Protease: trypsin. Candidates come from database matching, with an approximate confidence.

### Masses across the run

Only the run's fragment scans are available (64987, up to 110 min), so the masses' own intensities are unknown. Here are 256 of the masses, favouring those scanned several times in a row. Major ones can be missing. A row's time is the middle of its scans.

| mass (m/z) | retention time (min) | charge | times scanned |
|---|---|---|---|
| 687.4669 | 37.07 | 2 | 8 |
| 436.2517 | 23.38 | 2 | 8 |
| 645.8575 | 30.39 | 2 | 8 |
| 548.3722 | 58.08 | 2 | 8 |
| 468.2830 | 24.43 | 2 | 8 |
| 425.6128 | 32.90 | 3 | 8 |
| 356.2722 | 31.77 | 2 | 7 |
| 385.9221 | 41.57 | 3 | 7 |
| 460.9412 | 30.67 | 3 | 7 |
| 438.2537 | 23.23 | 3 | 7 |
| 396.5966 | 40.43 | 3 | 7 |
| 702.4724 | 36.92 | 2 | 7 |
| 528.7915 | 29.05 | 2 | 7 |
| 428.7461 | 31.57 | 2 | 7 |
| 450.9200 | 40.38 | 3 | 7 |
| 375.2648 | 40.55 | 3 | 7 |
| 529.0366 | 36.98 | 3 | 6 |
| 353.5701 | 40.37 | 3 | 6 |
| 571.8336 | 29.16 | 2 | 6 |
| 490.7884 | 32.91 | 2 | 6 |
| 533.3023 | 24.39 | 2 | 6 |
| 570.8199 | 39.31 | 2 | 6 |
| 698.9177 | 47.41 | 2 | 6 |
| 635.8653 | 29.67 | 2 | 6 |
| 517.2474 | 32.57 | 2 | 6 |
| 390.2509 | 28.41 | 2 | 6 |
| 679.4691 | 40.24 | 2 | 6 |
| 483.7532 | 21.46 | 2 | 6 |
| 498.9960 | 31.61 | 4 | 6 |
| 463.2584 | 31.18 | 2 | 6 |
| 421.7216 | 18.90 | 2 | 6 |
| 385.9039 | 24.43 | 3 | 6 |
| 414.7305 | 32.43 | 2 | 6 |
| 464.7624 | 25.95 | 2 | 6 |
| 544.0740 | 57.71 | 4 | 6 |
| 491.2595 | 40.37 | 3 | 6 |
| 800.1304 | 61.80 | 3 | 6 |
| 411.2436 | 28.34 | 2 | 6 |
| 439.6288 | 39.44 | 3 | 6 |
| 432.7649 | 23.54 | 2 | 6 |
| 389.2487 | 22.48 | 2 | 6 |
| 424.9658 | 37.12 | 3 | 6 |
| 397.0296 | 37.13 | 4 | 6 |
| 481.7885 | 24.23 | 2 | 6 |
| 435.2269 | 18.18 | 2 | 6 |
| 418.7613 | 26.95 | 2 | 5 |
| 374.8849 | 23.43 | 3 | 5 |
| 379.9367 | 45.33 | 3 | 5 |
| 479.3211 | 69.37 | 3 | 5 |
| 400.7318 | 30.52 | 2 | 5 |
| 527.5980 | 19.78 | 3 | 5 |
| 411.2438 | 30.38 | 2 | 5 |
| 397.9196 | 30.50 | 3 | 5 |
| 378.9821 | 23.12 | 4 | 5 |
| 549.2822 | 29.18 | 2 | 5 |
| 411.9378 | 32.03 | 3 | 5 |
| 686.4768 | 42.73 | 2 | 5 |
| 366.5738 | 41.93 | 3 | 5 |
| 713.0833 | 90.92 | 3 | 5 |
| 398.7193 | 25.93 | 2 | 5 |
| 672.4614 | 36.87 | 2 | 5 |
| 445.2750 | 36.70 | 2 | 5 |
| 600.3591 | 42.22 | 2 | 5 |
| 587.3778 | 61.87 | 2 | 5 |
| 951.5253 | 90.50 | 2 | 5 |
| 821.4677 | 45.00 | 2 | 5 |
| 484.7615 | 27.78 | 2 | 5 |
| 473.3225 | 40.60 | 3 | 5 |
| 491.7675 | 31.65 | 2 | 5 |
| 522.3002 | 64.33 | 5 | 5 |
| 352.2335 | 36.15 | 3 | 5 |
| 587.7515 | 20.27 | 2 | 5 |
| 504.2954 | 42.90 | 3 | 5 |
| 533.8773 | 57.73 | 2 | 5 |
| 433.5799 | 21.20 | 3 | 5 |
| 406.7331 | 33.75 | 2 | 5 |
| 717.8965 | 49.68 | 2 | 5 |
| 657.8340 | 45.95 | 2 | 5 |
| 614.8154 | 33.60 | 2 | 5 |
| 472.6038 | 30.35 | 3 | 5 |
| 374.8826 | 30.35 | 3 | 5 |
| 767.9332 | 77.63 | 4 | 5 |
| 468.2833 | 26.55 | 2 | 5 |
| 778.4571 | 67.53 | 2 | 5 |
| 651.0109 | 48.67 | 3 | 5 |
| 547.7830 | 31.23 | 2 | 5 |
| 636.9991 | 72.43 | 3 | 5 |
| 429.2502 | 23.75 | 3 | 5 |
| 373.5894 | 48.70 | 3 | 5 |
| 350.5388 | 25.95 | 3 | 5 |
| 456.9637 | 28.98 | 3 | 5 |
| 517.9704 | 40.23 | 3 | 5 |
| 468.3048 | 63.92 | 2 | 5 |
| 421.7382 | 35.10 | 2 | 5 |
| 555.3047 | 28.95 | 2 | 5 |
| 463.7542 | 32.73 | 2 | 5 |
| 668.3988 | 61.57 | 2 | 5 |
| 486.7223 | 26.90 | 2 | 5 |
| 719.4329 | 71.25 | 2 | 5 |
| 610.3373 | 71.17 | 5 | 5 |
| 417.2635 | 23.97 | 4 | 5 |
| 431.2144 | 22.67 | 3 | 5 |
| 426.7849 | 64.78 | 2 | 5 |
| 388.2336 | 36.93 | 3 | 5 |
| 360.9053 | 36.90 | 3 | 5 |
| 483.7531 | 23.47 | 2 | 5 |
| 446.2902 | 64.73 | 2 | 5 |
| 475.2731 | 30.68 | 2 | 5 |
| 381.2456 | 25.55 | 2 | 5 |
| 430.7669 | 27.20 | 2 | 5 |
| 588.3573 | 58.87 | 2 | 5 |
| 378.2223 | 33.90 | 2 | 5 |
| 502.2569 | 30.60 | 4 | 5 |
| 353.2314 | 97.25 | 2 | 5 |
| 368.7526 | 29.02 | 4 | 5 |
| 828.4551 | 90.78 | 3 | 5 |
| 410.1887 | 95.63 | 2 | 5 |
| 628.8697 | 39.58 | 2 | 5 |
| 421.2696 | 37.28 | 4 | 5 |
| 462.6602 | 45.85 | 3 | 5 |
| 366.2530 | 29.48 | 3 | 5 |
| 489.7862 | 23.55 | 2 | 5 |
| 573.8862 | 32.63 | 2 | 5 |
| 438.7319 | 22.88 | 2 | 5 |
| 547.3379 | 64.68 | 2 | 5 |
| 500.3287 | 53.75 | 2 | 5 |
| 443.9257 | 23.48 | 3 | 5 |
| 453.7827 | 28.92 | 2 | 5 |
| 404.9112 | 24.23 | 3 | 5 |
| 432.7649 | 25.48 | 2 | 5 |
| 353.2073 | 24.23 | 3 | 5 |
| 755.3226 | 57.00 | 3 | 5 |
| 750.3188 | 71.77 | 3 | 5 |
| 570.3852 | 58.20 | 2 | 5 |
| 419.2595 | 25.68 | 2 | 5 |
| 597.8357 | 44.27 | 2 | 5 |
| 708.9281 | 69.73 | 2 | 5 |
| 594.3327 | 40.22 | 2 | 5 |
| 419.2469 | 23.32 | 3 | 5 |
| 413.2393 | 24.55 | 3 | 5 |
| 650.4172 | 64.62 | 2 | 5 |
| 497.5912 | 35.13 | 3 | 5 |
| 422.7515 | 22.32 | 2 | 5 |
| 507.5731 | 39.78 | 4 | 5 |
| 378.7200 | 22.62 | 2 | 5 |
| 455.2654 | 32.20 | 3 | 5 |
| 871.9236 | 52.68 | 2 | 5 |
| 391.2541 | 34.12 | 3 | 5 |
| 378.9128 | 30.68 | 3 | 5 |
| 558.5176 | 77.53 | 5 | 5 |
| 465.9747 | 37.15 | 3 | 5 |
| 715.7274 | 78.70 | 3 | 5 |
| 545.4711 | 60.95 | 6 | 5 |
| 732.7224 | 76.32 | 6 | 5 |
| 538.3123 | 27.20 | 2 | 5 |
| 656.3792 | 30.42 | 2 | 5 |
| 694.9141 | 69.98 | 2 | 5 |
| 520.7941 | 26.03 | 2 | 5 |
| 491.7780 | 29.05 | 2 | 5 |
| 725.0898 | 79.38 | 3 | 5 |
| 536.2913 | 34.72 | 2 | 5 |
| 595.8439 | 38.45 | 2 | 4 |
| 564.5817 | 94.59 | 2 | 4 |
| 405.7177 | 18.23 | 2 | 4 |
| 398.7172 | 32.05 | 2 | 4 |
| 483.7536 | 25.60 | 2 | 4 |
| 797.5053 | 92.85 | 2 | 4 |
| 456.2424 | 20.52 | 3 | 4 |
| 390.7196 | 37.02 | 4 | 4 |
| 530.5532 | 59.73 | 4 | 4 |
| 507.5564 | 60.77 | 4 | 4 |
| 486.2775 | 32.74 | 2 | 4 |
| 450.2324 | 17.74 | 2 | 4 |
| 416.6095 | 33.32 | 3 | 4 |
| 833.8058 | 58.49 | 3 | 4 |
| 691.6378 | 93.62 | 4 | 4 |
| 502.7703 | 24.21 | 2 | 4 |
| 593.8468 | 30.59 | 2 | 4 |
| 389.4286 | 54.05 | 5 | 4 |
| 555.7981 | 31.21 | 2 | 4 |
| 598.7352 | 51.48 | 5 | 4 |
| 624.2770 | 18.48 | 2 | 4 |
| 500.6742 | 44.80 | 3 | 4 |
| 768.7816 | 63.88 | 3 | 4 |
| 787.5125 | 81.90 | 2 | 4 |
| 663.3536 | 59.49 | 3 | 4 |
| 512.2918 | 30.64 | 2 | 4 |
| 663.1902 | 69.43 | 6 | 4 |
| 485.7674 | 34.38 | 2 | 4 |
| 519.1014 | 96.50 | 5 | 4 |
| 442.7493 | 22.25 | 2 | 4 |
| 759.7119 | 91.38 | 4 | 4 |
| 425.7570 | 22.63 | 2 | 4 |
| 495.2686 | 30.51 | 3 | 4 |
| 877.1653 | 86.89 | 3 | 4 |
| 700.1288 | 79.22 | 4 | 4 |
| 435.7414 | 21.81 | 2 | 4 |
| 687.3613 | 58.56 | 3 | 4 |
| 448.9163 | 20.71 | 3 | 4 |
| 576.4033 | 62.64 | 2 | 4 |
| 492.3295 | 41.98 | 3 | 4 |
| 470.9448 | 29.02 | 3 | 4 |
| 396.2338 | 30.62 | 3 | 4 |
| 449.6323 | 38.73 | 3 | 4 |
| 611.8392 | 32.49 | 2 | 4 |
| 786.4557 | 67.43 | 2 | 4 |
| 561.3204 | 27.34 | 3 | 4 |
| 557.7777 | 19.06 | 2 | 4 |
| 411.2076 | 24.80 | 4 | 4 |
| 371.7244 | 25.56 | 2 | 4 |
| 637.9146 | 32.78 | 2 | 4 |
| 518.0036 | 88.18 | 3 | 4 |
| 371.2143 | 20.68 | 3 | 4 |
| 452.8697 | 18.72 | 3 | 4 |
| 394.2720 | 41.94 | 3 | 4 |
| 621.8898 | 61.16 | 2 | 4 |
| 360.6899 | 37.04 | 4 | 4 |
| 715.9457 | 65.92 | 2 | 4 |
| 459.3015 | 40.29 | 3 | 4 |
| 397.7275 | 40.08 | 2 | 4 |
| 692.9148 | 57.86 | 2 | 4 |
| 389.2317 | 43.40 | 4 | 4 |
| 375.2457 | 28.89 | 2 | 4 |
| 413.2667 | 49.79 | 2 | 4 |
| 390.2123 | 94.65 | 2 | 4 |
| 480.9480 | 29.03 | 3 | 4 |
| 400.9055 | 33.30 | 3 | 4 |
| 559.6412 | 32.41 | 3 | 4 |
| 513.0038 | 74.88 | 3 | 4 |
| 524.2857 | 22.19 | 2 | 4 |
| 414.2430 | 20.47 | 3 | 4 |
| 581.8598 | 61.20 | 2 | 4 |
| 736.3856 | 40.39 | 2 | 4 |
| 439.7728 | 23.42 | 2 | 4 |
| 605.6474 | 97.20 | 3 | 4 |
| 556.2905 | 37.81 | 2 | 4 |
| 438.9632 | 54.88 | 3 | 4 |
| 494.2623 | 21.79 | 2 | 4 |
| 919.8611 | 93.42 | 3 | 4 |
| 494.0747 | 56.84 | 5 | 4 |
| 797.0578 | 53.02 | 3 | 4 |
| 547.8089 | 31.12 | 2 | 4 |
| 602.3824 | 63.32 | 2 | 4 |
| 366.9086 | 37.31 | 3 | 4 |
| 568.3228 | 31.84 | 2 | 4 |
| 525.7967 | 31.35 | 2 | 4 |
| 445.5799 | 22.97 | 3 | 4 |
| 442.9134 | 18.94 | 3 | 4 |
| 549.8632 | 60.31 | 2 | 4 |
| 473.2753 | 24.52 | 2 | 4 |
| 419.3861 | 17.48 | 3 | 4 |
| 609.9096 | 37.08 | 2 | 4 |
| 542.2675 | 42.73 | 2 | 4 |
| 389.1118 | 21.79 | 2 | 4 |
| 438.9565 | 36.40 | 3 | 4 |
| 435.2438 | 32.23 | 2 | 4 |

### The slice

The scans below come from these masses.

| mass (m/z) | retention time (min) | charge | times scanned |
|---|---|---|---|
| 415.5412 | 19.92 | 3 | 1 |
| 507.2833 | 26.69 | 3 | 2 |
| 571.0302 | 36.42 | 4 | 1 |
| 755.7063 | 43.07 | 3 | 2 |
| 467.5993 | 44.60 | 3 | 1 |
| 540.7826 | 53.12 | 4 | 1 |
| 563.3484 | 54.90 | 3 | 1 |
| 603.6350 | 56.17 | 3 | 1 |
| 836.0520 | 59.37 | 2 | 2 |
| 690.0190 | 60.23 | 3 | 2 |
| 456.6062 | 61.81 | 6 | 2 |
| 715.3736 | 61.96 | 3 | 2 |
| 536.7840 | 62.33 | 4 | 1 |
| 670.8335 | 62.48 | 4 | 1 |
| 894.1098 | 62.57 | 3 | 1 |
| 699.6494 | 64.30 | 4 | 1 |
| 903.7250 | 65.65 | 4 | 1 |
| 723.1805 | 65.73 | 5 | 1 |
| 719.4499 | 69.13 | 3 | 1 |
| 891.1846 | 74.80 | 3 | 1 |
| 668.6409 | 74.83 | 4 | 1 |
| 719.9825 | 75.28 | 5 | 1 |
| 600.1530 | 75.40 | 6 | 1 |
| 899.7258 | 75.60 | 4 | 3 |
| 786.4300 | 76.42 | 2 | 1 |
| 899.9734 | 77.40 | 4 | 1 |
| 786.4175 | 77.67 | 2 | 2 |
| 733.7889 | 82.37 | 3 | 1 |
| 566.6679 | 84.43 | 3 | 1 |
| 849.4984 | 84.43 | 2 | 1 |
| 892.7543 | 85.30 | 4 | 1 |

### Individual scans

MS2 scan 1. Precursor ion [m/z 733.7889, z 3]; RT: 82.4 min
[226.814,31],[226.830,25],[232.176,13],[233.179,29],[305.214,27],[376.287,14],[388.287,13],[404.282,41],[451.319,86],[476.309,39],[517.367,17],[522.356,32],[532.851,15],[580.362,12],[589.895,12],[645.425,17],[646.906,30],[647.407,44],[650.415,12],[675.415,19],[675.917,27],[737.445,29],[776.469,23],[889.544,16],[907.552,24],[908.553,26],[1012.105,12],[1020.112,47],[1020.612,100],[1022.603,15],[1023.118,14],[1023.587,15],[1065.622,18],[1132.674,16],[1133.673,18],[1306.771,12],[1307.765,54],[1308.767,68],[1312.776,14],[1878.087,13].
Fragment ions: y1 +K(+304.21) = 451.32; y2 +A = 522.36; y3 +Q = 650.42; y4 +S = 737.45; y6 +GL = 907.55; b1 +(+304.21)-V = 404.28; b3²⁺ +K(+304.21)D = 476.31; b4²⁺ +L = 532.85; b6²⁺ +LD = 646.91; b7²⁺ +G = 675.42; y6-H2O = 889.54; a1 = 376.29; cleaved tag = 305.21; b6²⁺+i = 647.41; b7²⁺+i = 675.92; y6+i = 908.55
Assignment: (+304.21)-VK(+304.21)DLLDGLSQAK(+304.21) (prob. 99%)

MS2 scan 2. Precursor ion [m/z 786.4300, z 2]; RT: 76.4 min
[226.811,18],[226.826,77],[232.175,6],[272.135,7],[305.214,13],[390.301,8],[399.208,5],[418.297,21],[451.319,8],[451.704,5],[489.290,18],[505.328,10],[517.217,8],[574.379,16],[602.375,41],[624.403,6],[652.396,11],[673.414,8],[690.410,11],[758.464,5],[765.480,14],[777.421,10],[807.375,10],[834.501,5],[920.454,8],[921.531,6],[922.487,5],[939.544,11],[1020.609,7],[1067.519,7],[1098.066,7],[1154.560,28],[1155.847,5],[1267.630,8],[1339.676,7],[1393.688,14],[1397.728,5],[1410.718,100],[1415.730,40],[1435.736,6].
Fragment ions: y7 = 807.38; y8 +I = 920.45; y9 +F = 1067.52; y10 +S = 1154.56; b1 +(+304.21)-L = 418.30; b2 +S = 505.33; b3 +F = 652.40; b4 +I = 765.48; b6 +SS = 939.54; b10 = 1397.73; y2-NH3 = 272.14; y4-NH3 = 517.22; b5-H2O = 834.50; b6-H2O = 921.53; b7-H2O = 1020.61; a1 = 390.30; a3 = 624.40; precursor-H2O²⁺ = 777.42; cleaved tag = 305.21
Assignment: (+304.21)-LSFISSVNMNR (prob. 99%)

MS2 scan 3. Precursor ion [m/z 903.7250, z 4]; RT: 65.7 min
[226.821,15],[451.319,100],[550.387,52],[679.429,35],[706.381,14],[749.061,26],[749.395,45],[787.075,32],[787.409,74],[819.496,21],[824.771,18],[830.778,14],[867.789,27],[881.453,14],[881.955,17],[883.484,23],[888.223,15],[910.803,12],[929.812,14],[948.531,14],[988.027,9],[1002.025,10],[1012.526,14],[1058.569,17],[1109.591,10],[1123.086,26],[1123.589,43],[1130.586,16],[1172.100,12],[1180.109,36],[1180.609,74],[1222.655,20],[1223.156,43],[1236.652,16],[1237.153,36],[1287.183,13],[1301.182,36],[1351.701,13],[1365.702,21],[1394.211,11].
Fragment ions: y1 +K(+304.21) = 451.32; y2 +V = 550.39; y3 +E = 679.43; y5 +GM(+15.99) = 883.48; y6 +E = 1012.53; b13²⁺ = 881.45; b15²⁺ +QL = 1002.03; b16²⁺ +L = 1058.57; b17²⁺ +E = 1123.09; b17³⁺ = 749.06; b18²⁺ +N = 1180.11; b18³⁺ = 787.08; b19²⁺ +L = 1236.65; b19³⁺ = 824.77; y6-CH4SO = 948.53; b17³⁺+i = 749.40; b18³⁺+i = 787.41; b13²⁺+i = 881.96; b17²⁺+i = 1123.59; b18²⁺+i = 1180.61; b19²⁺+i = 1237.15
Assignment: (+304.21)-RAVIESENSAERDQLLENLQEGM(+15.99)EVK(+304.21) (prob. 90%)

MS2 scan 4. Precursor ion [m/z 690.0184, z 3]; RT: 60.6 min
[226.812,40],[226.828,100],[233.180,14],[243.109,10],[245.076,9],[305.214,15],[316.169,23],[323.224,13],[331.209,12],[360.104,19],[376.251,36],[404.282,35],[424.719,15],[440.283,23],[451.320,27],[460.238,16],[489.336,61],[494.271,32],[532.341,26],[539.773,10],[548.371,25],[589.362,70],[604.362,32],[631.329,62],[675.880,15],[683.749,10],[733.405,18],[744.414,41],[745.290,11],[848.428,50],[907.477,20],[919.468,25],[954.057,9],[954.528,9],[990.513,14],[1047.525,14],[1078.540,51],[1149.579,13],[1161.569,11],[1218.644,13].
Fragment ions: y3 +GVR = 331.21; y4 +Y = 494.27; y5 +H = 631.33; y5²⁺ = 316.17; y6 +I = 744.41; y7 +Y = 907.48; y9 +GN = 1078.54; y9²⁺ = 539.77; y10 +A = 1149.58; b1 +(+304.21)-A = 376.25; b2 +I = 489.34; b3 +N(+0.98) = 604.36; b4 +E = 733.41; b5 +D = 848.43; b6 +A = 919.47; b7 +A = 990.51; b8 +G = 1047.53; b9 +N = 1161.57; internal AGN = 243.11; internal N(+0.98)E = 245.08; internal N(+0.98)ED = 360.10; cleaved tag = 305.21
Assignment: (+304.21)-AIN(+0.98)EDAAGNYIHYGVR (prob. 99%)

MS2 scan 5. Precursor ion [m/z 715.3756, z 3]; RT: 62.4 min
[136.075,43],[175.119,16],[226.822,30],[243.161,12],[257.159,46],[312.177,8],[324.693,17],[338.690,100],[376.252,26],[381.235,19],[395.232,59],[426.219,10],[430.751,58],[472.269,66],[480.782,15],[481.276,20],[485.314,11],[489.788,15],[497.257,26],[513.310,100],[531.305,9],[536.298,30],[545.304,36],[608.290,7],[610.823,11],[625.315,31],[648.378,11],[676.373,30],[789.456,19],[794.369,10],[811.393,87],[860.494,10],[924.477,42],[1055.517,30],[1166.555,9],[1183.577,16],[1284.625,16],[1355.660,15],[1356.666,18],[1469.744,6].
Fragment ions: y1 +R = 175.12; y2 +H = 312.18; y3 +N = 426.22; y4 +A = 497.26; y5 +Q = 625.32; y6 +W = 811.39; y7 +I = 924.48; y8 +M = 1055.52; y9 +Q = 1183.58; y10 +T = 1284.63; y11 +A = 1355.66; b1 +(+304.21)-A = 376.25; b2 +H = 513.31; b2²⁺ = 257.16; b3 +Y = 676.37; b3²⁺ = 338.69; b4 +L = 789.46; b4²⁺ = 395.23; b5 +A = 860.49; b5²⁺ = 430.75; b6²⁺ +T = 481.28; b7²⁺ +Q = 545.30; b8²⁺ +M = 610.82; y5-NH3 = 608.29; y6-NH3 = 794.37; y9-NH3 = 1166.56; b6-H2O²⁺ = 472.27; b7-H2O²⁺ = 536.30; a2 = 485.31; a3 = 648.38; imm. Y = 136.08; y11+i = 1356.67
Assignment: (+304.21)-AHYLATQMIWQANHR (prob. 99%)

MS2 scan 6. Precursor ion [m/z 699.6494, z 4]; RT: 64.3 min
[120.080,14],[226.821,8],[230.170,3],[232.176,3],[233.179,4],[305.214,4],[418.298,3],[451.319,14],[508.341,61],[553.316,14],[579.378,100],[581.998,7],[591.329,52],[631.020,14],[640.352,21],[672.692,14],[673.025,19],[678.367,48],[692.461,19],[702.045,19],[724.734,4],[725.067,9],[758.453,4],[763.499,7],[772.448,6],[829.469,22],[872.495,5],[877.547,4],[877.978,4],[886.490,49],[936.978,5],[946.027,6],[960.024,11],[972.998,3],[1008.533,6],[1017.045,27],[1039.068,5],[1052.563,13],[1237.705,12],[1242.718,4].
Fragment ions: y1 +K(+304.21) = 451.32; y2 +G = 508.34; y3 +A = 579.38; y4 +I = 692.46; y5 +A = 763.50; y6 +N = 877.55; b7²⁺ = 772.45; b8²⁺ +N = 829.47; b8³⁺ = 553.32; b9²⁺ +N = 886.49; b9³⁺ = 591.33; b10²⁺ +F = 960.02; b10³⁺ = 640.35; b11²⁺ +N = 1017.05; b11³⁺ = 678.37; b12²⁺ +A = 1052.56; b12³⁺ = 702.05; b9-NH3²⁺ = 877.98; b11-NH3²⁺ = 1008.53; imm. F = 120.08; cleaved tag = 305.21
Assignment: (+304.21)-RK(+304.21)ELMNYNNFNAIAGK(+304.21) (prob. 99%)

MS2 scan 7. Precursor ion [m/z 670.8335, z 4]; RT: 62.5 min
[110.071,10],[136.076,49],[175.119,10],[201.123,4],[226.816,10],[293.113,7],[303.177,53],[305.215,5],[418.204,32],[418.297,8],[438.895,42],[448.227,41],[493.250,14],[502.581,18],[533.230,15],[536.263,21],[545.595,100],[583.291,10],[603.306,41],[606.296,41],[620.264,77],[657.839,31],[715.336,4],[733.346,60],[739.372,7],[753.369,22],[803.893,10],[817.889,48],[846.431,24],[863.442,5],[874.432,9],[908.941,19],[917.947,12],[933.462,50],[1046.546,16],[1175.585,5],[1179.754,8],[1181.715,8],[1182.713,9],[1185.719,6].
Fragment ions: y1 +R = 175.12; y3 +GA = 303.18; y4 +D = 418.20; y5 +D = 533.23; y6 +S = 620.26; y7 +L = 733.35; y8 +L = 846.43; y9 +S = 933.46; y10 +I = 1046.55; y11 +E = 1175.59; b1 +(+304.21)-L = 418.30; b5 = 863.44; b8²⁺ +REG = 603.31; b9³⁺ +H = 448.23; b10²⁺ +Y = 753.37; b10³⁺ = 502.58; b11²⁺ +E = 817.89; b11³⁺ = 545.60; b12²⁺ +I = 874.43; b12³⁺ = 583.29; b13²⁺ +S = 917.95; y7-H2O = 715.34; b13-H2O²⁺ = 908.94; internal IS = 201.12; internal YE = 293.11; imm. H = 110.07; imm. Y = 136.08; cleaved tag = 305.22
Assignment: (+304.21)-LSDQDREGHYEISLLSDDGAR (prob. 99%)

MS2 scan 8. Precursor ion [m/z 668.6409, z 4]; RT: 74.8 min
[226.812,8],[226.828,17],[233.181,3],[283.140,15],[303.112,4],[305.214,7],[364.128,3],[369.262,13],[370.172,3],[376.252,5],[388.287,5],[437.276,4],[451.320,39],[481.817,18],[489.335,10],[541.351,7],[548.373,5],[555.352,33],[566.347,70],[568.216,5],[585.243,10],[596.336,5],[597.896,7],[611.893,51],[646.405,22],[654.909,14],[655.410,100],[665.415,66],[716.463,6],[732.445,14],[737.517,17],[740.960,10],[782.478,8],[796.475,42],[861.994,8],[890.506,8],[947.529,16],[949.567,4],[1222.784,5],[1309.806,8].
Fragment ions: y1 +K(+304.21) = 451.32; y2 +D = 566.35; y3 +V = 665.42; y6 +GNI = 949.57; b1 +(+304.21)-K(+304.21) = 737.52; b1²⁺ = 369.26; b3²⁺ +PQ = 481.82; b4²⁺ +F = 555.35; b5 +L = 1222.78; b5²⁺ = 611.89; b6 +S = 1309.81; b6²⁺ = 655.41; b8²⁺ +PG = 732.45; b9²⁺ +Q = 796.48; b10²⁺ +M = 861.99; b11²⁺ +G = 890.51; b12²⁺ +N = 947.53; b6-H2O²⁺ = 646.41; internal PGQ = 283.14; internal MGN = 303.11; internal SPGQ = 370.17; internal PGQMGN = 585.24; cleaved tag = 305.21
Assignment: (+304.21)-K(+304.21)PQFLSPGQMGNIVDK(+304.21) (prob. 99%)

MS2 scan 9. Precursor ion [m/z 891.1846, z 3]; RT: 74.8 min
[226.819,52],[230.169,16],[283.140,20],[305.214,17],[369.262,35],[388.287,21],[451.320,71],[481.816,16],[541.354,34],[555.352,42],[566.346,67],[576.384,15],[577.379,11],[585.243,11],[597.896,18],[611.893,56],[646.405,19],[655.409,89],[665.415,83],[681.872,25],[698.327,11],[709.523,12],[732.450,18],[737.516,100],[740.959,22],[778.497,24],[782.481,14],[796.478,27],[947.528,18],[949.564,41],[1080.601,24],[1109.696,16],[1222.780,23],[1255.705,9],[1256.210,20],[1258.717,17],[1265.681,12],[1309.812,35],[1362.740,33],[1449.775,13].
Same neutral mass as scan 8, in a different charge state and at about the same time. Shared peaks include that scan's b6²⁺, b8²⁺, b9²⁺, b12²⁺, y1, y2, y3 and y6.
Fragment ions: y1 +K(+304.21) = 451.32; y2 +D = 566.35; y3 +V = 665.42; y4 +I = 778.50; y6 +GN = 949.56; y7 +M = 1080.60; y9 +GQ = 1265.68; y10 +P = 1362.74; y10²⁺ = 681.87; y11 +S = 1449.78; b1 +(+304.21)-K(+304.21) = 737.52; b1²⁺ = 369.26; b3²⁺ +PQ = 481.82; b4 +F = 1109.70; b4²⁺ = 555.35; b5 +L = 1222.78; b5²⁺ = 611.89; b6 +S = 1309.81; b6²⁺ = 655.41; b8²⁺ +PG = 732.45; b9²⁺ +Q = 796.48; b12²⁺ +MGN = 947.53; b6-H2O²⁺ = 646.41; a1 = 709.52; internal PGQ = 283.14; internal PGQMGN = 585.24; cleaved tag = 305.21
Assignment: (+304.21)-K(+304.21)PQFLSPGQMGNIVDK(+304.21) (prob. 99%)

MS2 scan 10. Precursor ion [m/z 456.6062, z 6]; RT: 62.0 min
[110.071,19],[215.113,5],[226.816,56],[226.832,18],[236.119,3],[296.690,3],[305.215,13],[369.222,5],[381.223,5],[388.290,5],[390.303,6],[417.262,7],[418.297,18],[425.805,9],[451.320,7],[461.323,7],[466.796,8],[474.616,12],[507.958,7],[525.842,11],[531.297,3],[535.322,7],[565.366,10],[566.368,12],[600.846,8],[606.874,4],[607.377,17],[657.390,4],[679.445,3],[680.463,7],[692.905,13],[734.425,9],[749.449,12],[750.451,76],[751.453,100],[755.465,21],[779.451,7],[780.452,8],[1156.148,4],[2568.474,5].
Fragment ions: y1 +K(+304.21) = 451.32; y4²⁺ +ERP = 417.26; y5²⁺ +V = 466.80; y6²⁺ +H = 535.32; y7²⁺ +M = 600.85; y8²⁺ +L = 657.39; y9²⁺ +A = 692.91; y10³⁺ +H = 507.96; b1 +(+304.21)-L = 418.30; b2²⁺ +K(+304.21) = 425.81; b3²⁺ +A = 461.32; b4²⁺ +E = 525.84; b5²⁺ +Y = 607.38; b7³⁺ +HA = 474.62; a1 = 390.30; imm. H = 110.07; cleaved tag = 305.22
Assignment: (+304.21)-LK(+304.21)AEYHALMHVERPK(+304.21) (prob. 99%)

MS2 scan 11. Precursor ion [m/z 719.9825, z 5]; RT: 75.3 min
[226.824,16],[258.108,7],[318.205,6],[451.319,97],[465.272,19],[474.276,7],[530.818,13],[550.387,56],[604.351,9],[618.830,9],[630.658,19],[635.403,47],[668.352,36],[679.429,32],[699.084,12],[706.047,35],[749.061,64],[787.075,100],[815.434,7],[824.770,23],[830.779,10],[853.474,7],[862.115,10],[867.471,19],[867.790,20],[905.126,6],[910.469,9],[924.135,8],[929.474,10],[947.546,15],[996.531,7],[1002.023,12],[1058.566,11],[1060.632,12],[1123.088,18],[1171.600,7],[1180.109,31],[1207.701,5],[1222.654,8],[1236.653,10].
Relative to scan 3, this peptide measures about 15.99 Da lighter. The peaks in common include that scan's b17³⁺, b18²⁺, b18³⁺, b19²⁺, b19³⁺, y1, y2 and y3. Shifted by that mass: scan 3's y6 to 996.53.
Fragment ions: y1 +K(+304.21) = 451.32; y2 +V = 550.39; y3 +E = 679.43; y6 +EGM = 996.53; b14³⁺ = 630.66; b15²⁺ +L = 1002.02; b15³⁺ = 668.35; b16²⁺ +L = 1058.57; b16³⁺ = 706.05; b17²⁺ +E = 1123.09; b17³⁺ = 749.06; b18²⁺ +N = 1180.11; b18³⁺ = 787.08; b19²⁺ +L = 1236.65; b19³⁺ = 824.77; b21³⁺ +QE = 910.47; b22³⁺ +G = 929.47; b12-NH3²⁺ = 815.43; b18-NH3²⁺ = 1171.60; internal QE = 258.11
Assignment: (+304.21)-RAVIESENSAERDQLLENLQEGMEVK(+304.21) (prob. 90%)
Probably co-isolated: (+304.21)-VIQGTSGLFVAM(+15.99)PSK(+304.21) (3+), giving y3 = 635.40; y5 = 853.47; b7 = 947.55; b8 = 1060.63; b9 = 1207.70

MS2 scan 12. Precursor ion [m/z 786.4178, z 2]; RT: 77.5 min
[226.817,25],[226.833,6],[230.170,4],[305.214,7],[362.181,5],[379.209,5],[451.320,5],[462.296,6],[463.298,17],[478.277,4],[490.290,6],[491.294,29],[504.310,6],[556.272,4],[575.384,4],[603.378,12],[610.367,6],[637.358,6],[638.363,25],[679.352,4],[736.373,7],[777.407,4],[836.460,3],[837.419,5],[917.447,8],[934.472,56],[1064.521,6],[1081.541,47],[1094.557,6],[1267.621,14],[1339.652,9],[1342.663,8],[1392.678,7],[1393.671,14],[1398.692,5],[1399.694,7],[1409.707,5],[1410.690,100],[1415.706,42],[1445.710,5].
Fragment ions: y3 +GFR = 379.21; y4 +V = 478.28; y6 +SN = 679.35; y7 +G = 736.37; y8 +T = 837.42; y9 +P = 934.47; y10 +F = 1081.54; b1 +(+304.21)-W = 491.29; b2 +F = 638.36; b4 +PT = 836.46; b7 +GSN = 1094.56; y3-NH3 = 362.18; y9-NH3 = 917.45; y10-NH3 = 1064.52; a1 = 463.30; a2 = 610.37; precursor-H2O²⁺ = 777.41; internal PTGSNV = 556.27; cleaved tag = 305.21
Assignment: (+304.21)-WFPTGSNVGFR (prob. 99%)

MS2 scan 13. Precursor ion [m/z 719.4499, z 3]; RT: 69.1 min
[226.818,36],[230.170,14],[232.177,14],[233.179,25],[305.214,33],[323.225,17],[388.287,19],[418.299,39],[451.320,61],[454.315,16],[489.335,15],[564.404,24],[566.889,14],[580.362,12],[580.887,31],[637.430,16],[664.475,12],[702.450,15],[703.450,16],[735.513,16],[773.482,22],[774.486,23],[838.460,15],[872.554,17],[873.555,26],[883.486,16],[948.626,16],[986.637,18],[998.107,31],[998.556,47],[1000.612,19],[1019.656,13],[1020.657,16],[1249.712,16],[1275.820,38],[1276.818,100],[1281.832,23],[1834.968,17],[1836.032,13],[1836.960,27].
Fragment ions: y1 +K(+304.21) = 451.32; y2 +Q(+0.98) = 580.36; y5 +TAM = 883.49; y9 = 1249.71; b3²⁺ +(+304.21)-GIK(+304.21) = 454.32; b6²⁺ +PGV = 580.89; b7²⁺ +I = 637.43; cleaved tag = 305.21
Assignment: (+304.21)-GIK(+304.21)PGVITAMQ(+0.98)K(+304.21) (prob. 45%)

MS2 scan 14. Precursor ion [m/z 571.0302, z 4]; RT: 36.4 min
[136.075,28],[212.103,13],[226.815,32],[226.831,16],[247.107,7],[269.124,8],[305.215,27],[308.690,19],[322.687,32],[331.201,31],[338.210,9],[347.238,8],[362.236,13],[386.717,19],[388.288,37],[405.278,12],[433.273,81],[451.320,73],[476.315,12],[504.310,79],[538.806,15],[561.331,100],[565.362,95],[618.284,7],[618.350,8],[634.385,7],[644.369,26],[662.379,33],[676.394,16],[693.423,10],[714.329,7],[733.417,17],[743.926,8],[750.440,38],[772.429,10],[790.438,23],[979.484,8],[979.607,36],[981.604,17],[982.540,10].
Fragment ions: y1 +K(+304.21) = 451.32; y2 +N = 565.36; y3 +Q = 693.42; y4 +G = 750.44; b1 +(+304.21)-G = 362.24; b2 +A = 433.27; b3 +A = 504.31; b4 +G = 561.33; b5 +T = 662.38; b6 +Q = 790.44; y3-NH3 = 676.39; y4-NH3 = 733.42; b5-H2O = 644.37; b6-H2O = 772.43; a2 = 405.28; a3 = 476.32; a5 = 634.39; imm. Y = 136.08; cleaved tag = 305.22
Assignment: (+304.21)-GAAGTQYDDSNM(+15.99)GQNK(+304.21) (prob. 99%)

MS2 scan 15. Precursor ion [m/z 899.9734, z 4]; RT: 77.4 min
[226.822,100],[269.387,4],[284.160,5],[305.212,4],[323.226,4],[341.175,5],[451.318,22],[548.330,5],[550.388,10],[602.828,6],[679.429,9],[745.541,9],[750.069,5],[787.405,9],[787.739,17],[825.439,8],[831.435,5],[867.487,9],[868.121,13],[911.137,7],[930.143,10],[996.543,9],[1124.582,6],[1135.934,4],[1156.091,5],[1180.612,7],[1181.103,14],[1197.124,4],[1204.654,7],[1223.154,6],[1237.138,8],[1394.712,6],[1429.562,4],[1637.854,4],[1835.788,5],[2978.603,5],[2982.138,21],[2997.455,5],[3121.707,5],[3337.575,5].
Against scan 11, this peptide measures about 0.99 Da heavier. Shared peaks include that scan's y1, y2, y3 and y6. Moved by the same mass, divided by the ion's charge: that scan's b18²⁺ to 1180.61, b18³⁺ to 787.41, b19²⁺ to 1237.14.
Fragment ions: y1 +K(+304.21) = 451.32; y2 +V = 550.39; y3 +E = 679.43; y5 +GM = 867.49; y6 +E = 996.54; y7 +Q = 1124.58; y18²⁺ = 1197.12; b8 = 1204.65; b8²⁺ = 602.83; b18²⁺ = 1180.61; b18³⁺ = 787.41; b19²⁺ +L = 1237.14; cleaved tag = 305.21; b18³⁺+i = 787.74
Assignment: (+304.21)-RAVIESEN(+0.98)SAERDQLLENLQEGMEVK(+304.21) (prob. 85%)

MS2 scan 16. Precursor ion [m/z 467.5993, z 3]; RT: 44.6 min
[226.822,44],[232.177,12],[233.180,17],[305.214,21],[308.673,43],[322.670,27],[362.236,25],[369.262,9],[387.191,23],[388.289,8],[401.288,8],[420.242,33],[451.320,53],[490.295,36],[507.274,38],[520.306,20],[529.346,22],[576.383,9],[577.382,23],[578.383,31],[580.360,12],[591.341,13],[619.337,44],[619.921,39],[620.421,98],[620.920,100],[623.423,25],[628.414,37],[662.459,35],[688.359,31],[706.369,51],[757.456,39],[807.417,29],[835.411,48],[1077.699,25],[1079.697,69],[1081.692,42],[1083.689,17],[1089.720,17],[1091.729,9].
Fragment ions: y3 +LIR = 401.29; y4 +Q = 529.35; y5 +V = 628.41; y6 +E = 757.46; b1 +(+304.21)-D = 420.24; b2 +S = 507.27; b3²⁺ +H = 322.67; b4²⁺ +E = 387.19; cleaved tag = 305.21
Assignment: (+304.21)-DSHEVQLIR (prob. 99%)

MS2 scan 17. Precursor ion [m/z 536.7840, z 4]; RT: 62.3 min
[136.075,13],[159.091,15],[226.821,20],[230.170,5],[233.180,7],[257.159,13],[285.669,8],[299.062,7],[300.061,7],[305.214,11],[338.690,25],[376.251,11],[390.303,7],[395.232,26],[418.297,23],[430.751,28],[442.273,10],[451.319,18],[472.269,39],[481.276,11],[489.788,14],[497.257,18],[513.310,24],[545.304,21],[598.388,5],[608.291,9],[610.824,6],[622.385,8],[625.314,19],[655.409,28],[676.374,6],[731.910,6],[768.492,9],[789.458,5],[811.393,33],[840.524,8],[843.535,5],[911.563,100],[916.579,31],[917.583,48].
The same neutral mass as scan 5, at another charge and at about the same time. The peaks in common include scan 5's b4²⁺, b5²⁺, b6²⁺, b7²⁺, b8²⁺, y4, y5 and y6.
Fragment ions: y4 = 497.26; y5 +Q = 625.31; y6 +W = 811.39; b1 +(+304.21)-A = 376.25; b2 +H = 513.31; b2²⁺ = 257.16; b3 +Y = 676.37; b3²⁺ = 338.69; b4 +L = 789.46; b4²⁺ = 395.23; b5²⁺ +A = 430.75; b6²⁺ +T = 481.28; b7²⁺ +Q = 545.30; b8²⁺ +M = 610.82; y5-NH3 = 608.29; b6-H2O²⁺ = 472.27; imm. Y = 136.08; imm. W = 159.09; cleaved tag = 305.21
Assignment: (+304.21)-AHYLATQMIWQANHR (prob. 99%)

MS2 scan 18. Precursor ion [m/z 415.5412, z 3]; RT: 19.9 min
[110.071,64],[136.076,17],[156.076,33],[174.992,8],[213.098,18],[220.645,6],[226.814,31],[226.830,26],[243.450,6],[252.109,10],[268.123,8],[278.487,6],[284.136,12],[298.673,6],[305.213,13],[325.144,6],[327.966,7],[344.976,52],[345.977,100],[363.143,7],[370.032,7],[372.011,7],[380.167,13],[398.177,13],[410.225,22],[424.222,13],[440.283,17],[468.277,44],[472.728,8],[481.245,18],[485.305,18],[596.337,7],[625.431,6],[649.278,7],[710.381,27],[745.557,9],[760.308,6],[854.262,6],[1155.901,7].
Fragment ions: y1 +H = 156.08; y2 +G = 213.10; y3 +A = 284.14; y4 +N = 398.18; y5²⁺ +H = 268.12; y7 +GG = 649.28; y7²⁺ = 325.14; b1 +(+304.21)-Y = 468.28; b2 +Q = 596.34; b4 +GG = 710.38; b5²⁺ +H = 424.22; b6²⁺ +N = 481.25; y4-H2O = 380.17; y8-NH3 = 760.31; b6-NH3²⁺ = 472.73; a1 = 440.28; internal HN = 252.11; imm. H = 110.07; imm. Y = 136.08; cleaved tag = 305.21
Assignment: (+304.21)-YQGGHNAGH (prob. 99%)

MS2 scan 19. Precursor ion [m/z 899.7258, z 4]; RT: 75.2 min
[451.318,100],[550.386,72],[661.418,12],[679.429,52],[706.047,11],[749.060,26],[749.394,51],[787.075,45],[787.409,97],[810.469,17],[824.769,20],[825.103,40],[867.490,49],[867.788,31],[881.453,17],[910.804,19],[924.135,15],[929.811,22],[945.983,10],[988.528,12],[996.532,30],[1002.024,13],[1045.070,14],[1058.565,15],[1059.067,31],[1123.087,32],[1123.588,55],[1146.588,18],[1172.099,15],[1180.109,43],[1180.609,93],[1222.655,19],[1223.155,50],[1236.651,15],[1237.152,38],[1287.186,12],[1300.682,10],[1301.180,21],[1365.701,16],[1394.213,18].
Same neutral mass as scan 11, at another charge and at about the same time. Recurring here: that scan's b18²⁺, b18³⁺, b19²⁺, b19³⁺, y1, y2, y3 and y6.
Fragment ions: y1 +K(+304.21) = 451.32; y2 +V = 550.39; y3 +E = 679.43; y4 +M = 810.47; y5 +G = 867.49; y6 +E = 996.53; b13²⁺ = 881.45; b15²⁺ +QL = 1002.02; b16²⁺ +L = 1058.57; b16³⁺ = 706.05; b17²⁺ +E = 1123.09; b17³⁺ = 749.06; b18²⁺ +N = 1180.11; b18³⁺ = 787.08; b19²⁺ +L = 1236.65; b19³⁺ = 824.77; b20²⁺ +Q = 1300.68; y3-H2O = 661.42; b17³⁺+i = 749.39; b18³⁺+i = 787.41; b19³⁺+i = 825.10; b16²⁺+i = 1059.07; b17²⁺+i = 1123.59; b18²⁺+i = 1180.61; b19²⁺+i = 1237.15; b20²⁺+i = 1301.18
Assignment: (+304.21)-RAVIESENSAERDQLLENLQEGMEVK(+304.21) (prob. 90%)

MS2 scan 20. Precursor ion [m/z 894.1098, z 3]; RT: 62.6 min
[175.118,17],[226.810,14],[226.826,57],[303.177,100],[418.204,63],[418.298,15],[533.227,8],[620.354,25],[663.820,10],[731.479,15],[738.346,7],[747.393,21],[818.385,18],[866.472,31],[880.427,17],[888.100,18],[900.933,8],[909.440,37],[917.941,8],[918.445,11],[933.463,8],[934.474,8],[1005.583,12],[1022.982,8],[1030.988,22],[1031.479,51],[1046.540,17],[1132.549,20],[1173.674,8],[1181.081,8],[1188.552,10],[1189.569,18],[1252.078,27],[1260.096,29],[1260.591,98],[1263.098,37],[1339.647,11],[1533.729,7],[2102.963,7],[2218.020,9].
The same neutral mass as scan 7, in a different charge state and at about the same time. Shared peaks include that scan's b1, b13²⁺, y1, y3, y4, y5, y9 and y10.
Fragment ions: y1 +R = 175.12; y3 +GA = 303.18; y4 +D = 418.20; y5 +D = 533.23; y9 = 933.46; y10 +I = 1046.54; y13²⁺ +HYE = 738.35; y16²⁺ +REG = 909.44; y18²⁺ +QD = 1030.99; b1 +(+304.21)-L = 418.30; b3 +SD = 620.35; b13²⁺ = 917.94; b18²⁺ = 1189.57; y16-NH3²⁺ = 900.93; precursor-H2O³⁺ = 888.10; b13²⁺+i = 918.45; y9+i = 934.47
Assignment: (+304.21)-LSDQDREGHYEISLLSDDGAR (prob. 99%)

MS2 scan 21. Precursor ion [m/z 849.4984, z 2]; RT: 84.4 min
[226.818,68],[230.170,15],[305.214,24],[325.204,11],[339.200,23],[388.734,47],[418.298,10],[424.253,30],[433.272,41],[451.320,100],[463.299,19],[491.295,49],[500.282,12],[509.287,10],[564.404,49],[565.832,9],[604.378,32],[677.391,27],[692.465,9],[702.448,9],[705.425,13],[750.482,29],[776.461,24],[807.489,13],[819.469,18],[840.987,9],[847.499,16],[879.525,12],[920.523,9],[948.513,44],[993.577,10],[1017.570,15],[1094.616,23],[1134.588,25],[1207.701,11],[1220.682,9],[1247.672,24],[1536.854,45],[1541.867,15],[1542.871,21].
Fragment ions: y1 +K(+304.21) = 451.32; y2 +I = 564.40; y3 +W = 750.48; y4 +E = 879.53; y5 +N = 993.58; y6 +T = 1094.62; y7 +I = 1207.70; b1 +(+304.21)-W = 491.30; b2 +I = 604.38; b3 +T = 705.43; b4 +N = 819.47; b5 +E = 948.51; b6 +W = 1134.59; b7 +I = 1247.67; a1 = 463.30; precursor-NH3²⁺ = 840.99; cleaved tag = 305.21
Assignment: (+304.21)-WITNEWIK(+304.21) (prob. 99%)

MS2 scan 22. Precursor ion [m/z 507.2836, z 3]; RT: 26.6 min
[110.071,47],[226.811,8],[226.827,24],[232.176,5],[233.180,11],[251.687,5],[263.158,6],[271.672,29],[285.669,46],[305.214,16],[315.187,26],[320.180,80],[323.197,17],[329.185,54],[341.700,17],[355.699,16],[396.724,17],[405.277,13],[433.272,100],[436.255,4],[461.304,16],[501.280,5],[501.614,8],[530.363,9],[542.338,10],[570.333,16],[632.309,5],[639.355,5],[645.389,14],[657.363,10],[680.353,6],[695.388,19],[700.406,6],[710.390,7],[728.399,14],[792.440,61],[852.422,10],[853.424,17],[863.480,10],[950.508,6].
Fragment ions: y3 +K(+304.21)DE = 695.39; y4 +P = 792.44; y4²⁺ = 396.72; y5 +A = 863.48; y6 +S = 950.51; b1 +(+304.21)-Q = 433.27; b2 +H = 570.33; b2²⁺ = 285.67; b3 +S = 657.36; b3²⁺ = 329.19; b4 +A = 728.40; b3-H2O = 639.36; b3-H2O²⁺ = 320.18; b4-H2O = 710.39; b4-H2O²⁺ = 355.70; a1 = 405.28; a2 = 542.34; a4 = 700.41; precursor-H2O³⁺ = 501.28; internal PK(+304.21) = 530.36; internal PK(+304.21)D = 645.39; imm. H = 110.07; cleaved tag = 305.21; precursor-H2O³⁺+i = 501.61
Assignment: (+304.21)-QHSAPK(+304.21)DE (prob. 99%)

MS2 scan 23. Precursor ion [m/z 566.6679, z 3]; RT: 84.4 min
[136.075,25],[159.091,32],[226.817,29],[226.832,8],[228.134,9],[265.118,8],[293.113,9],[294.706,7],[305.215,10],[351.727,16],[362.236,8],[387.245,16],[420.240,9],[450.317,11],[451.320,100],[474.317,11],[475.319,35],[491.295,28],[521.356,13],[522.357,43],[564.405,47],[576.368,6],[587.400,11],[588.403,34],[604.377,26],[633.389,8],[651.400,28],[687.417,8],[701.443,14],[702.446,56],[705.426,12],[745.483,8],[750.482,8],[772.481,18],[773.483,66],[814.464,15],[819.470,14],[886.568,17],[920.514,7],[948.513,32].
The same neutral mass as scan 21, at another charge and at about the same time. Recurring here: scan 21's b1, b2, b3, b4, b5, y1, y2 and y3.
Fragment ions: y1 +K(+304.21) = 451.32; y2 +I = 564.41; y3 +W = 750.48; b1 +(+304.21)-W = 491.30; b2 +I = 604.38; b3 +T = 705.43; b4 +N = 819.47; b5 +E = 948.51; b3-H2O = 687.42; a5 = 920.51; imm. W = 159.09; cleaved tag = 305.22
Assignment: (+304.21)-WITNEWIK(+304.21) (prob. 99%)
Probably co-isolated: (+304.21)-GILNALYEAK(+304.21) (3+), giving b2 = 475.32; y2 = 522.36; b3 = 588.40; y3 = 651.40; b4 = 702.45; b5 = 773.48; y4 = 814.46; b6 = 886.57

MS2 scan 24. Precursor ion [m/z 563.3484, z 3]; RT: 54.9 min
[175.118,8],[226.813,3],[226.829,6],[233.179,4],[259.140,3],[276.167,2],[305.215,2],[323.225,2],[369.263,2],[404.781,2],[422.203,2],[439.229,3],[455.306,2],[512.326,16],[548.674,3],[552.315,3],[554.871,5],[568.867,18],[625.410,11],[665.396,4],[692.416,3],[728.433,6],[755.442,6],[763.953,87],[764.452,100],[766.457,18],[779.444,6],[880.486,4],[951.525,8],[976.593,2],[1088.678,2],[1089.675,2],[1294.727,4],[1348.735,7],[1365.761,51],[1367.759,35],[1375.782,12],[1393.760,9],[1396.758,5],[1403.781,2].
Fragment ions: y1 +R = 175.12; y2 +T = 276.17; y3 +Y = 439.23; y4 +L = 552.32; y5 +L = 665.40; y6 +N = 779.44; y7 +T = 880.49; y8 +A = 951.53; b1²⁺ +(+304.21)-K(+304.21) = 369.26; b2²⁺ +A = 404.78; b3²⁺ +T = 455.31; b4²⁺ +N = 512.33; b5²⁺ +L = 568.87; b6²⁺ +L = 625.41; y2-NH3 = 259.14; y3-NH3 = 422.20; cleaved tag = 305.22
Assignment: (+304.21)-K(+304.21)ATNLLYTR (prob. 99%)

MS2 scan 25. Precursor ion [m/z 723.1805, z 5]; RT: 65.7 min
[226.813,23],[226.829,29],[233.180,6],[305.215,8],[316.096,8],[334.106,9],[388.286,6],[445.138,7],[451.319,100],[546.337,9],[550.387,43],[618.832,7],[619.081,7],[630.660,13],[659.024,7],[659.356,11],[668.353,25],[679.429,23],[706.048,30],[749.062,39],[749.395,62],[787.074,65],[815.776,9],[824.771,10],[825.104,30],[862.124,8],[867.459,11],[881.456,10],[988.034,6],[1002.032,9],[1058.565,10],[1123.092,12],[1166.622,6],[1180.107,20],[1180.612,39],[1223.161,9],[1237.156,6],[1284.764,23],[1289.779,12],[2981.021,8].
Same neutral mass as scan 3, in a different charge state and at about the same time. The peaks in common include that scan's b17²⁺, b17³⁺, b18²⁺, b18³⁺, b19³⁺, y1, y2 and y3.
Fragment ions: y1 +K(+304.21) = 451.32; y2 +V = 550.39; y3 +E = 679.43; b13²⁺ = 881.46; b14³⁺ +Q = 630.66; b15²⁺ +L = 1002.03; b15³⁺ = 668.35; b16²⁺ +L = 1058.57; b16³⁺ = 706.05; b17²⁺ +E = 1123.09; b17³⁺ = 749.06; b18²⁺ +N = 1180.11; b18³⁺ = 787.07; b19³⁺ +L = 824.77; b20³⁺ +Q = 867.46; y8-NH3²⁺ = 618.83; internal EGM(+15.99)-H2O = 316.10; internal EGM(+15.99) = 334.11; cleaved tag = 305.22; b17³⁺+i = 749.40; b18²⁺+i = 1180.61
Assignment: (+304.21)-RAVIESENSAERDQLLENLQEGM(+15.99)EVK(+304.21) (prob. 90%)

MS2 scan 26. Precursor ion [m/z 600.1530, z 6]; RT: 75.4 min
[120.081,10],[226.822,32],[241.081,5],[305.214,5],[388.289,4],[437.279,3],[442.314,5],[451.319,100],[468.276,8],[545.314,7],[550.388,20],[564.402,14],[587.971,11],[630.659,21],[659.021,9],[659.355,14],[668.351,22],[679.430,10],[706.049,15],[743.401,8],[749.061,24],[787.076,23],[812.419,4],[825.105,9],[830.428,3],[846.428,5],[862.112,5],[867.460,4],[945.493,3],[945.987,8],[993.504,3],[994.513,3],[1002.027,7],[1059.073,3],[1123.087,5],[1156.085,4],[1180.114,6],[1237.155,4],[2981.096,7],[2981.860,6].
The same neutral mass as scan 19, at another charge and at about the same time. Shared peaks include that scan's b16³⁺, b17²⁺, b17³⁺, b18²⁺, b18³⁺, y1, y2 and y3.
Fragment ions: y1 +K(+304.21) = 451.32; y2 +V = 550.39; y3 +E = 679.43; b5²⁺ = 437.28; b7²⁺ +SE = 545.31; b13³⁺ = 587.97; b14²⁺ +Q = 945.49; b14³⁺ = 630.66; b15²⁺ +L = 1002.03; b15³⁺ = 668.35; b16³⁺ +L = 706.05; b17²⁺ +E = 1123.09; b17³⁺ = 749.06; b18²⁺ +N = 1180.11; b18³⁺ = 787.08; b20³⁺ +LQ = 867.46; b15-NH3²⁺ = 993.50; cleaved tag = 305.21
Assignment: (+304.21)-RAVIESENSAERDQLLENLQEGMEVK(+304.21) (prob. 90%)

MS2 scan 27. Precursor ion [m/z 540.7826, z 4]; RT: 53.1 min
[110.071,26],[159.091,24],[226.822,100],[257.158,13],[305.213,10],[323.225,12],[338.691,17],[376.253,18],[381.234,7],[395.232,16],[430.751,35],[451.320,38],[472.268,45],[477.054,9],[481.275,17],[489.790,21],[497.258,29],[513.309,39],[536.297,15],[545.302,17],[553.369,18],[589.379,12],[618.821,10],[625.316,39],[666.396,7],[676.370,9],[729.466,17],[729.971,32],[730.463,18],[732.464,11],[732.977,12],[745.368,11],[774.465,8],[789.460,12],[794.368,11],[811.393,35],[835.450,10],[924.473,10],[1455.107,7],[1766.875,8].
Compared with scan 17, this peptide measures about 15.99 Da heavier. The peaks in common include scan 17's b4, b4²⁺, b5²⁺, b6²⁺, b7²⁺, y4, y5 and y6. Moved by the same mass, divided by the ion's charge: that scan's b8²⁺ to 618.82.
Fragment ions: y4 = 497.26; y5 +Q = 625.32; y6 +W = 811.39; y7 +I = 924.47; b1 +(+304.21)-A = 376.25; b2 +H = 513.31; b2²⁺ = 257.16; b3 +Y = 676.37; b3²⁺ = 338.69; b4 +L = 789.46; b4²⁺ = 395.23; b5²⁺ +A = 430.75; b6²⁺ +T = 481.28; b7²⁺ +Q = 545.30; b8²⁺ +M(+15.99) = 618.82; y6-NH3 = 794.37; b6-H2O²⁺ = 472.27; b7-H2O²⁺ = 536.30; imm. H = 110.07; imm. W = 159.09; cleaved tag = 305.21
Assignment: (+304.21)-AHYLATQM(+15.99)IWQANHR (prob. 99%)

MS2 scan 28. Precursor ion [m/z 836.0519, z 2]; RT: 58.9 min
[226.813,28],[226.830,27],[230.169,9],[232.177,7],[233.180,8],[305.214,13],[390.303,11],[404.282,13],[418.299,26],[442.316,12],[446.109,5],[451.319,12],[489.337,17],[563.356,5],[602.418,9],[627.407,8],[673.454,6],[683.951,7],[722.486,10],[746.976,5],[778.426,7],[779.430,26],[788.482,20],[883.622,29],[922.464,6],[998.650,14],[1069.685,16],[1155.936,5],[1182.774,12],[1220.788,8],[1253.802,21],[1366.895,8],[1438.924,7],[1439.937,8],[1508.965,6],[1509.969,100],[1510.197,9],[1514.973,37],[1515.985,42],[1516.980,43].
Fragment ions: y1 +K(+304.21) = 451.32; y2 +K(+304.21) = 883.62; y3 +D = 998.65; y4 +A = 1069.69; y5 +L = 1182.77; y6 +A = 1253.80; y6²⁺ = 627.41; b1 +(+304.21)-L = 418.30; b2 +A = 489.34; b3 +L = 602.42; b4 +A = 673.45; b5 +D = 788.48; b6 +K(+304.21) = 1220.79; a1 = 390.30; cleaved tag = 305.21
Assignment: (+304.21)-LALADK(+304.21)K(+304.21) (prob. 99%)

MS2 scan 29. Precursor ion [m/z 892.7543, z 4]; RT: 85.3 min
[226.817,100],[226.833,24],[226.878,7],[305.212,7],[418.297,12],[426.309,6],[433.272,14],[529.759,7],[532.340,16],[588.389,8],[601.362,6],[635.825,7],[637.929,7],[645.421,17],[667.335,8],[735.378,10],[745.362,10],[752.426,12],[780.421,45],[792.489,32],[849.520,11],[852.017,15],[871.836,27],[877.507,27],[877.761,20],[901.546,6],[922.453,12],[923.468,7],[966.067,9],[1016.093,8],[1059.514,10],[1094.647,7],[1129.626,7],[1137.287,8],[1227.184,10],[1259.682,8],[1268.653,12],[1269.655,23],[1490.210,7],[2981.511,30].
Fragment ions: -
Assignment: not identified

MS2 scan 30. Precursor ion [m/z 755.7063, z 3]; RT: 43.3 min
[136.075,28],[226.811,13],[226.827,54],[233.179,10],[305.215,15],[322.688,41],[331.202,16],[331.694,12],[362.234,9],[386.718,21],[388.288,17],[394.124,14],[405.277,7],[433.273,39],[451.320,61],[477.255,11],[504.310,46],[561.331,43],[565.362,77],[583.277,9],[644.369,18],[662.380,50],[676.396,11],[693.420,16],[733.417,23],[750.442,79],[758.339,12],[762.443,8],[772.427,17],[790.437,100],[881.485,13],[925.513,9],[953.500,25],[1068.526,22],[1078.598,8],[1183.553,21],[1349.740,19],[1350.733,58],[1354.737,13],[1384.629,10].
Compared with scan 14, this peptide measures about 15.99 Da lighter. Recurring here: that scan's b3, b4, b5, b6, y1, y2, y3 and y4.
Fragment ions: y1 +K(+304.21) = 451.32; y2 +N = 565.36; y3 +Q = 693.42; y4 +G = 750.44; y5 +M = 881.49; b1 +(+304.21)-G = 362.23; b2 +A = 433.27; b3 +A = 504.31; b4 +G = 561.33; b5 +T = 662.38; b6 +Q = 790.44; b7 +Y = 953.50; b8 +D = 1068.53; b9 +D = 1183.55; b11 +SN = 1384.63; y3-NH3 = 676.40; y4-NH3 = 733.42; b5-H2O = 644.37; b6-H2O = 772.43; a2 = 405.28; a6 = 762.44; internal YDD = 394.12; imm. Y = 136.08; cleaved tag = 305.22
Assignment: (+304.21)-GAAGTQYDDSNMGQNK(+304.21) (prob. 99%)

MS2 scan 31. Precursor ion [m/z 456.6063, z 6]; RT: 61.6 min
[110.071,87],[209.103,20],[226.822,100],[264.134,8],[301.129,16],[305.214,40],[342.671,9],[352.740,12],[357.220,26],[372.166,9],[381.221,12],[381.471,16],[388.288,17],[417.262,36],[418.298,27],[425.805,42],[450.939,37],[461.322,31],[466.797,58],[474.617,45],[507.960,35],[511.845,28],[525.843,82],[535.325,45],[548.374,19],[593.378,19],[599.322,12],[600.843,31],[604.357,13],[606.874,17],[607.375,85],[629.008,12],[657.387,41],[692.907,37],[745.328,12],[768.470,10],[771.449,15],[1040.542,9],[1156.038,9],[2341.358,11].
Same precursor as scan 10 and at about the same time. The peaks in common include that scan's b7³⁺, y4²⁺, y5²⁺, y6²⁺, y7²⁺, y8²⁺, y9²⁺ and y10³⁺.
Fragment ions: y2 +PK(+304.21) = 548.37; y3²⁺ +R = 352.74; y4²⁺ +E = 417.26; y5²⁺ +V = 466.80; y6²⁺ +H = 535.33; y6³⁺ = 357.22; y7²⁺ +M = 600.84; y8²⁺ +L = 657.39; y9²⁺ +A = 692.91; y10³⁺ +H = 507.96; y13³⁺ +AEY = 629.01; b1 +(+304.21)-L = 418.30; b2²⁺ +K(+304.21) = 425.81; b3²⁺ +A = 461.32; b4²⁺ +E = 525.84; b5²⁺ +Y = 607.38; b6³⁺ +H = 450.94; b7³⁺ +A = 474.62; internal HA = 209.10; internal YH = 301.13; internal YHA = 372.17; imm. H = 110.07; cleaved tag = 305.21
Assignment: (+304.21)-LK(+304.21)AEYHALMHVERPK(+304.21) (prob. 99%)

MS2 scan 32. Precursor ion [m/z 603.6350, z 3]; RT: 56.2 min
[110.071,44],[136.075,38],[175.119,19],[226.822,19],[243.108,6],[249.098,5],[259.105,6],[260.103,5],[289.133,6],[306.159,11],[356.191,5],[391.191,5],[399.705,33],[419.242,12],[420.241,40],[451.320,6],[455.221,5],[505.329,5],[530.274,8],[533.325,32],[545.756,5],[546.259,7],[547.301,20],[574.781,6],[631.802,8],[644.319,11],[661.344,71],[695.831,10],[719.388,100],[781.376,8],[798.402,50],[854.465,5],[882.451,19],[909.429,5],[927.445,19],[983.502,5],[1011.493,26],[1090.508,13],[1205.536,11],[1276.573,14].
Fragment ions: y1 +R = 175.12; y2 +M = 306.16; y3 +L = 419.24; y4 +Q = 547.30; y5 +N = 661.34; y6 +H = 798.40; y6²⁺ = 399.71; y7 +E = 927.45; y8 +Y = 1090.51; y8²⁺ = 545.76; y9 +D = 1205.54; y10 +A = 1276.57; b1 +(+304.21)-D = 420.24; b2 +I = 533.33; b4 +AD = 719.39; b5 +Y = 882.45; b6 +E = 1011.49; b7²⁺ +H = 574.78; b8²⁺ +N = 631.80; b9²⁺ +Q = 695.83; y2-NH3 = 289.13; y4-NH3 = 530.27; y5-NH3 = 644.32; y6-NH3 = 781.38; y6-NH3²⁺ = 391.19; y7-H2O = 909.43; y7-H2O²⁺ = 455.22; a2 = 505.33; a6 = 983.50; internal NQ = 243.11; internal NQL = 356.19; imm. H = 110.07; imm. Y = 136.08
Assignment: (+304.21)-DIADYEHNQLMR (prob. 99%)

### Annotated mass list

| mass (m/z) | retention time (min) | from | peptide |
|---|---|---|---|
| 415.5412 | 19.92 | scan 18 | (+304.21)-YQGGHNAGH |
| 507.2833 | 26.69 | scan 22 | (+304.21)-QHSAPK(+304.21)DE |
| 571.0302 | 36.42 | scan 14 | (+304.21)-GAAGTQYDDSNM(+15.99)GQNK(+304.21) |
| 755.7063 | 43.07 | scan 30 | (+304.21)-GAAGTQYDDSNMGQNK(+304.21) |
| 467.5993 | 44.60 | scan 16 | (+304.21)-DSHEVQLIR |
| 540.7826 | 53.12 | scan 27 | (+304.21)-AHYLATQM(+15.99)IWQANHR |
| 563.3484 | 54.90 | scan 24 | (+304.21)-K(+304.21)ATNLLYTR |
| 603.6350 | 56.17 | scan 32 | (+304.21)-DIADYEHNQLMR |
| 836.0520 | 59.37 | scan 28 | (+304.21)-LALADK(+304.21)K(+304.21) |
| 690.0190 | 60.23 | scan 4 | (+304.21)-AIN(+0.98)EDAAGNYIHYGVR |
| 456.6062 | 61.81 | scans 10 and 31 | (+304.21)-LK(+304.21)AEYHALMHVERPK(+304.21) |
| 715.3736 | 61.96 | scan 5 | (+304.21)-AHYLATQMIWQANHR |
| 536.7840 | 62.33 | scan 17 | (+304.21)-AHYLATQMIWQANHR |
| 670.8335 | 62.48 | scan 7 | (+304.21)-LSDQDREGHYEISLLSDDGAR |
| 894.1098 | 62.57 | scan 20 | (+304.21)-LSDQDREGHYEISLLSDDGAR |
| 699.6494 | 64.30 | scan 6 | (+304.21)-RK(+304.21)ELMNYNNFNAIAGK(+304.21) |
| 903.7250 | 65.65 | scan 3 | (+304.21)-RAVIESENSAERDQLLENLQEGM(+15.99)EVK(+304.21) |
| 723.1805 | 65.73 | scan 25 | (+304.21)-RAVIESENSAERDQLLENLQEGM(+15.99)EVK(+304.21) |
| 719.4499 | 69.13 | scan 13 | (+304.21)-GIK(+304.21)PGVITAMQ(+0.98)K(+304.21) (only a guess) |
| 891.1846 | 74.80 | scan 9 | (+304.21)-K(+304.21)PQFLSPGQMGNIVDK(+304.21) |
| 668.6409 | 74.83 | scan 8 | (+304.21)-K(+304.21)PQFLSPGQMGNIVDK(+304.21) |
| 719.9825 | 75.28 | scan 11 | (+304.21)-RAVIESENSAERDQLLENLQEGMEVK(+304.21) |
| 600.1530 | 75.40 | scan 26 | (+304.21)-RAVIESENSAERDQLLENLQEGMEVK(+304.21) |
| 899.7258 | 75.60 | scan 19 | (+304.21)-RAVIESENSAERDQLLENLQEGMEVK(+304.21) |
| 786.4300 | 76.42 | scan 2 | (+304.21)-LSFISSVNMNR |
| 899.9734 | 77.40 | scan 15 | (+304.21)-RAVIESEN(+0.98)SAERDQLLENLQEGMEVK(+304.21) |
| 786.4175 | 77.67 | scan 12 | (+304.21)-WFPTGSNVGFR |
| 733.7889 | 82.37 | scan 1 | (+304.21)-VK(+304.21)DLLDGLSQAK(+304.21) |
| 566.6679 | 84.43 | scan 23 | (+304.21)-WITNEWIK(+304.21) |
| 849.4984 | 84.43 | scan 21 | (+304.21)-WITNEWIK(+304.21) |
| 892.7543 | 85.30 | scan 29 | not assigned |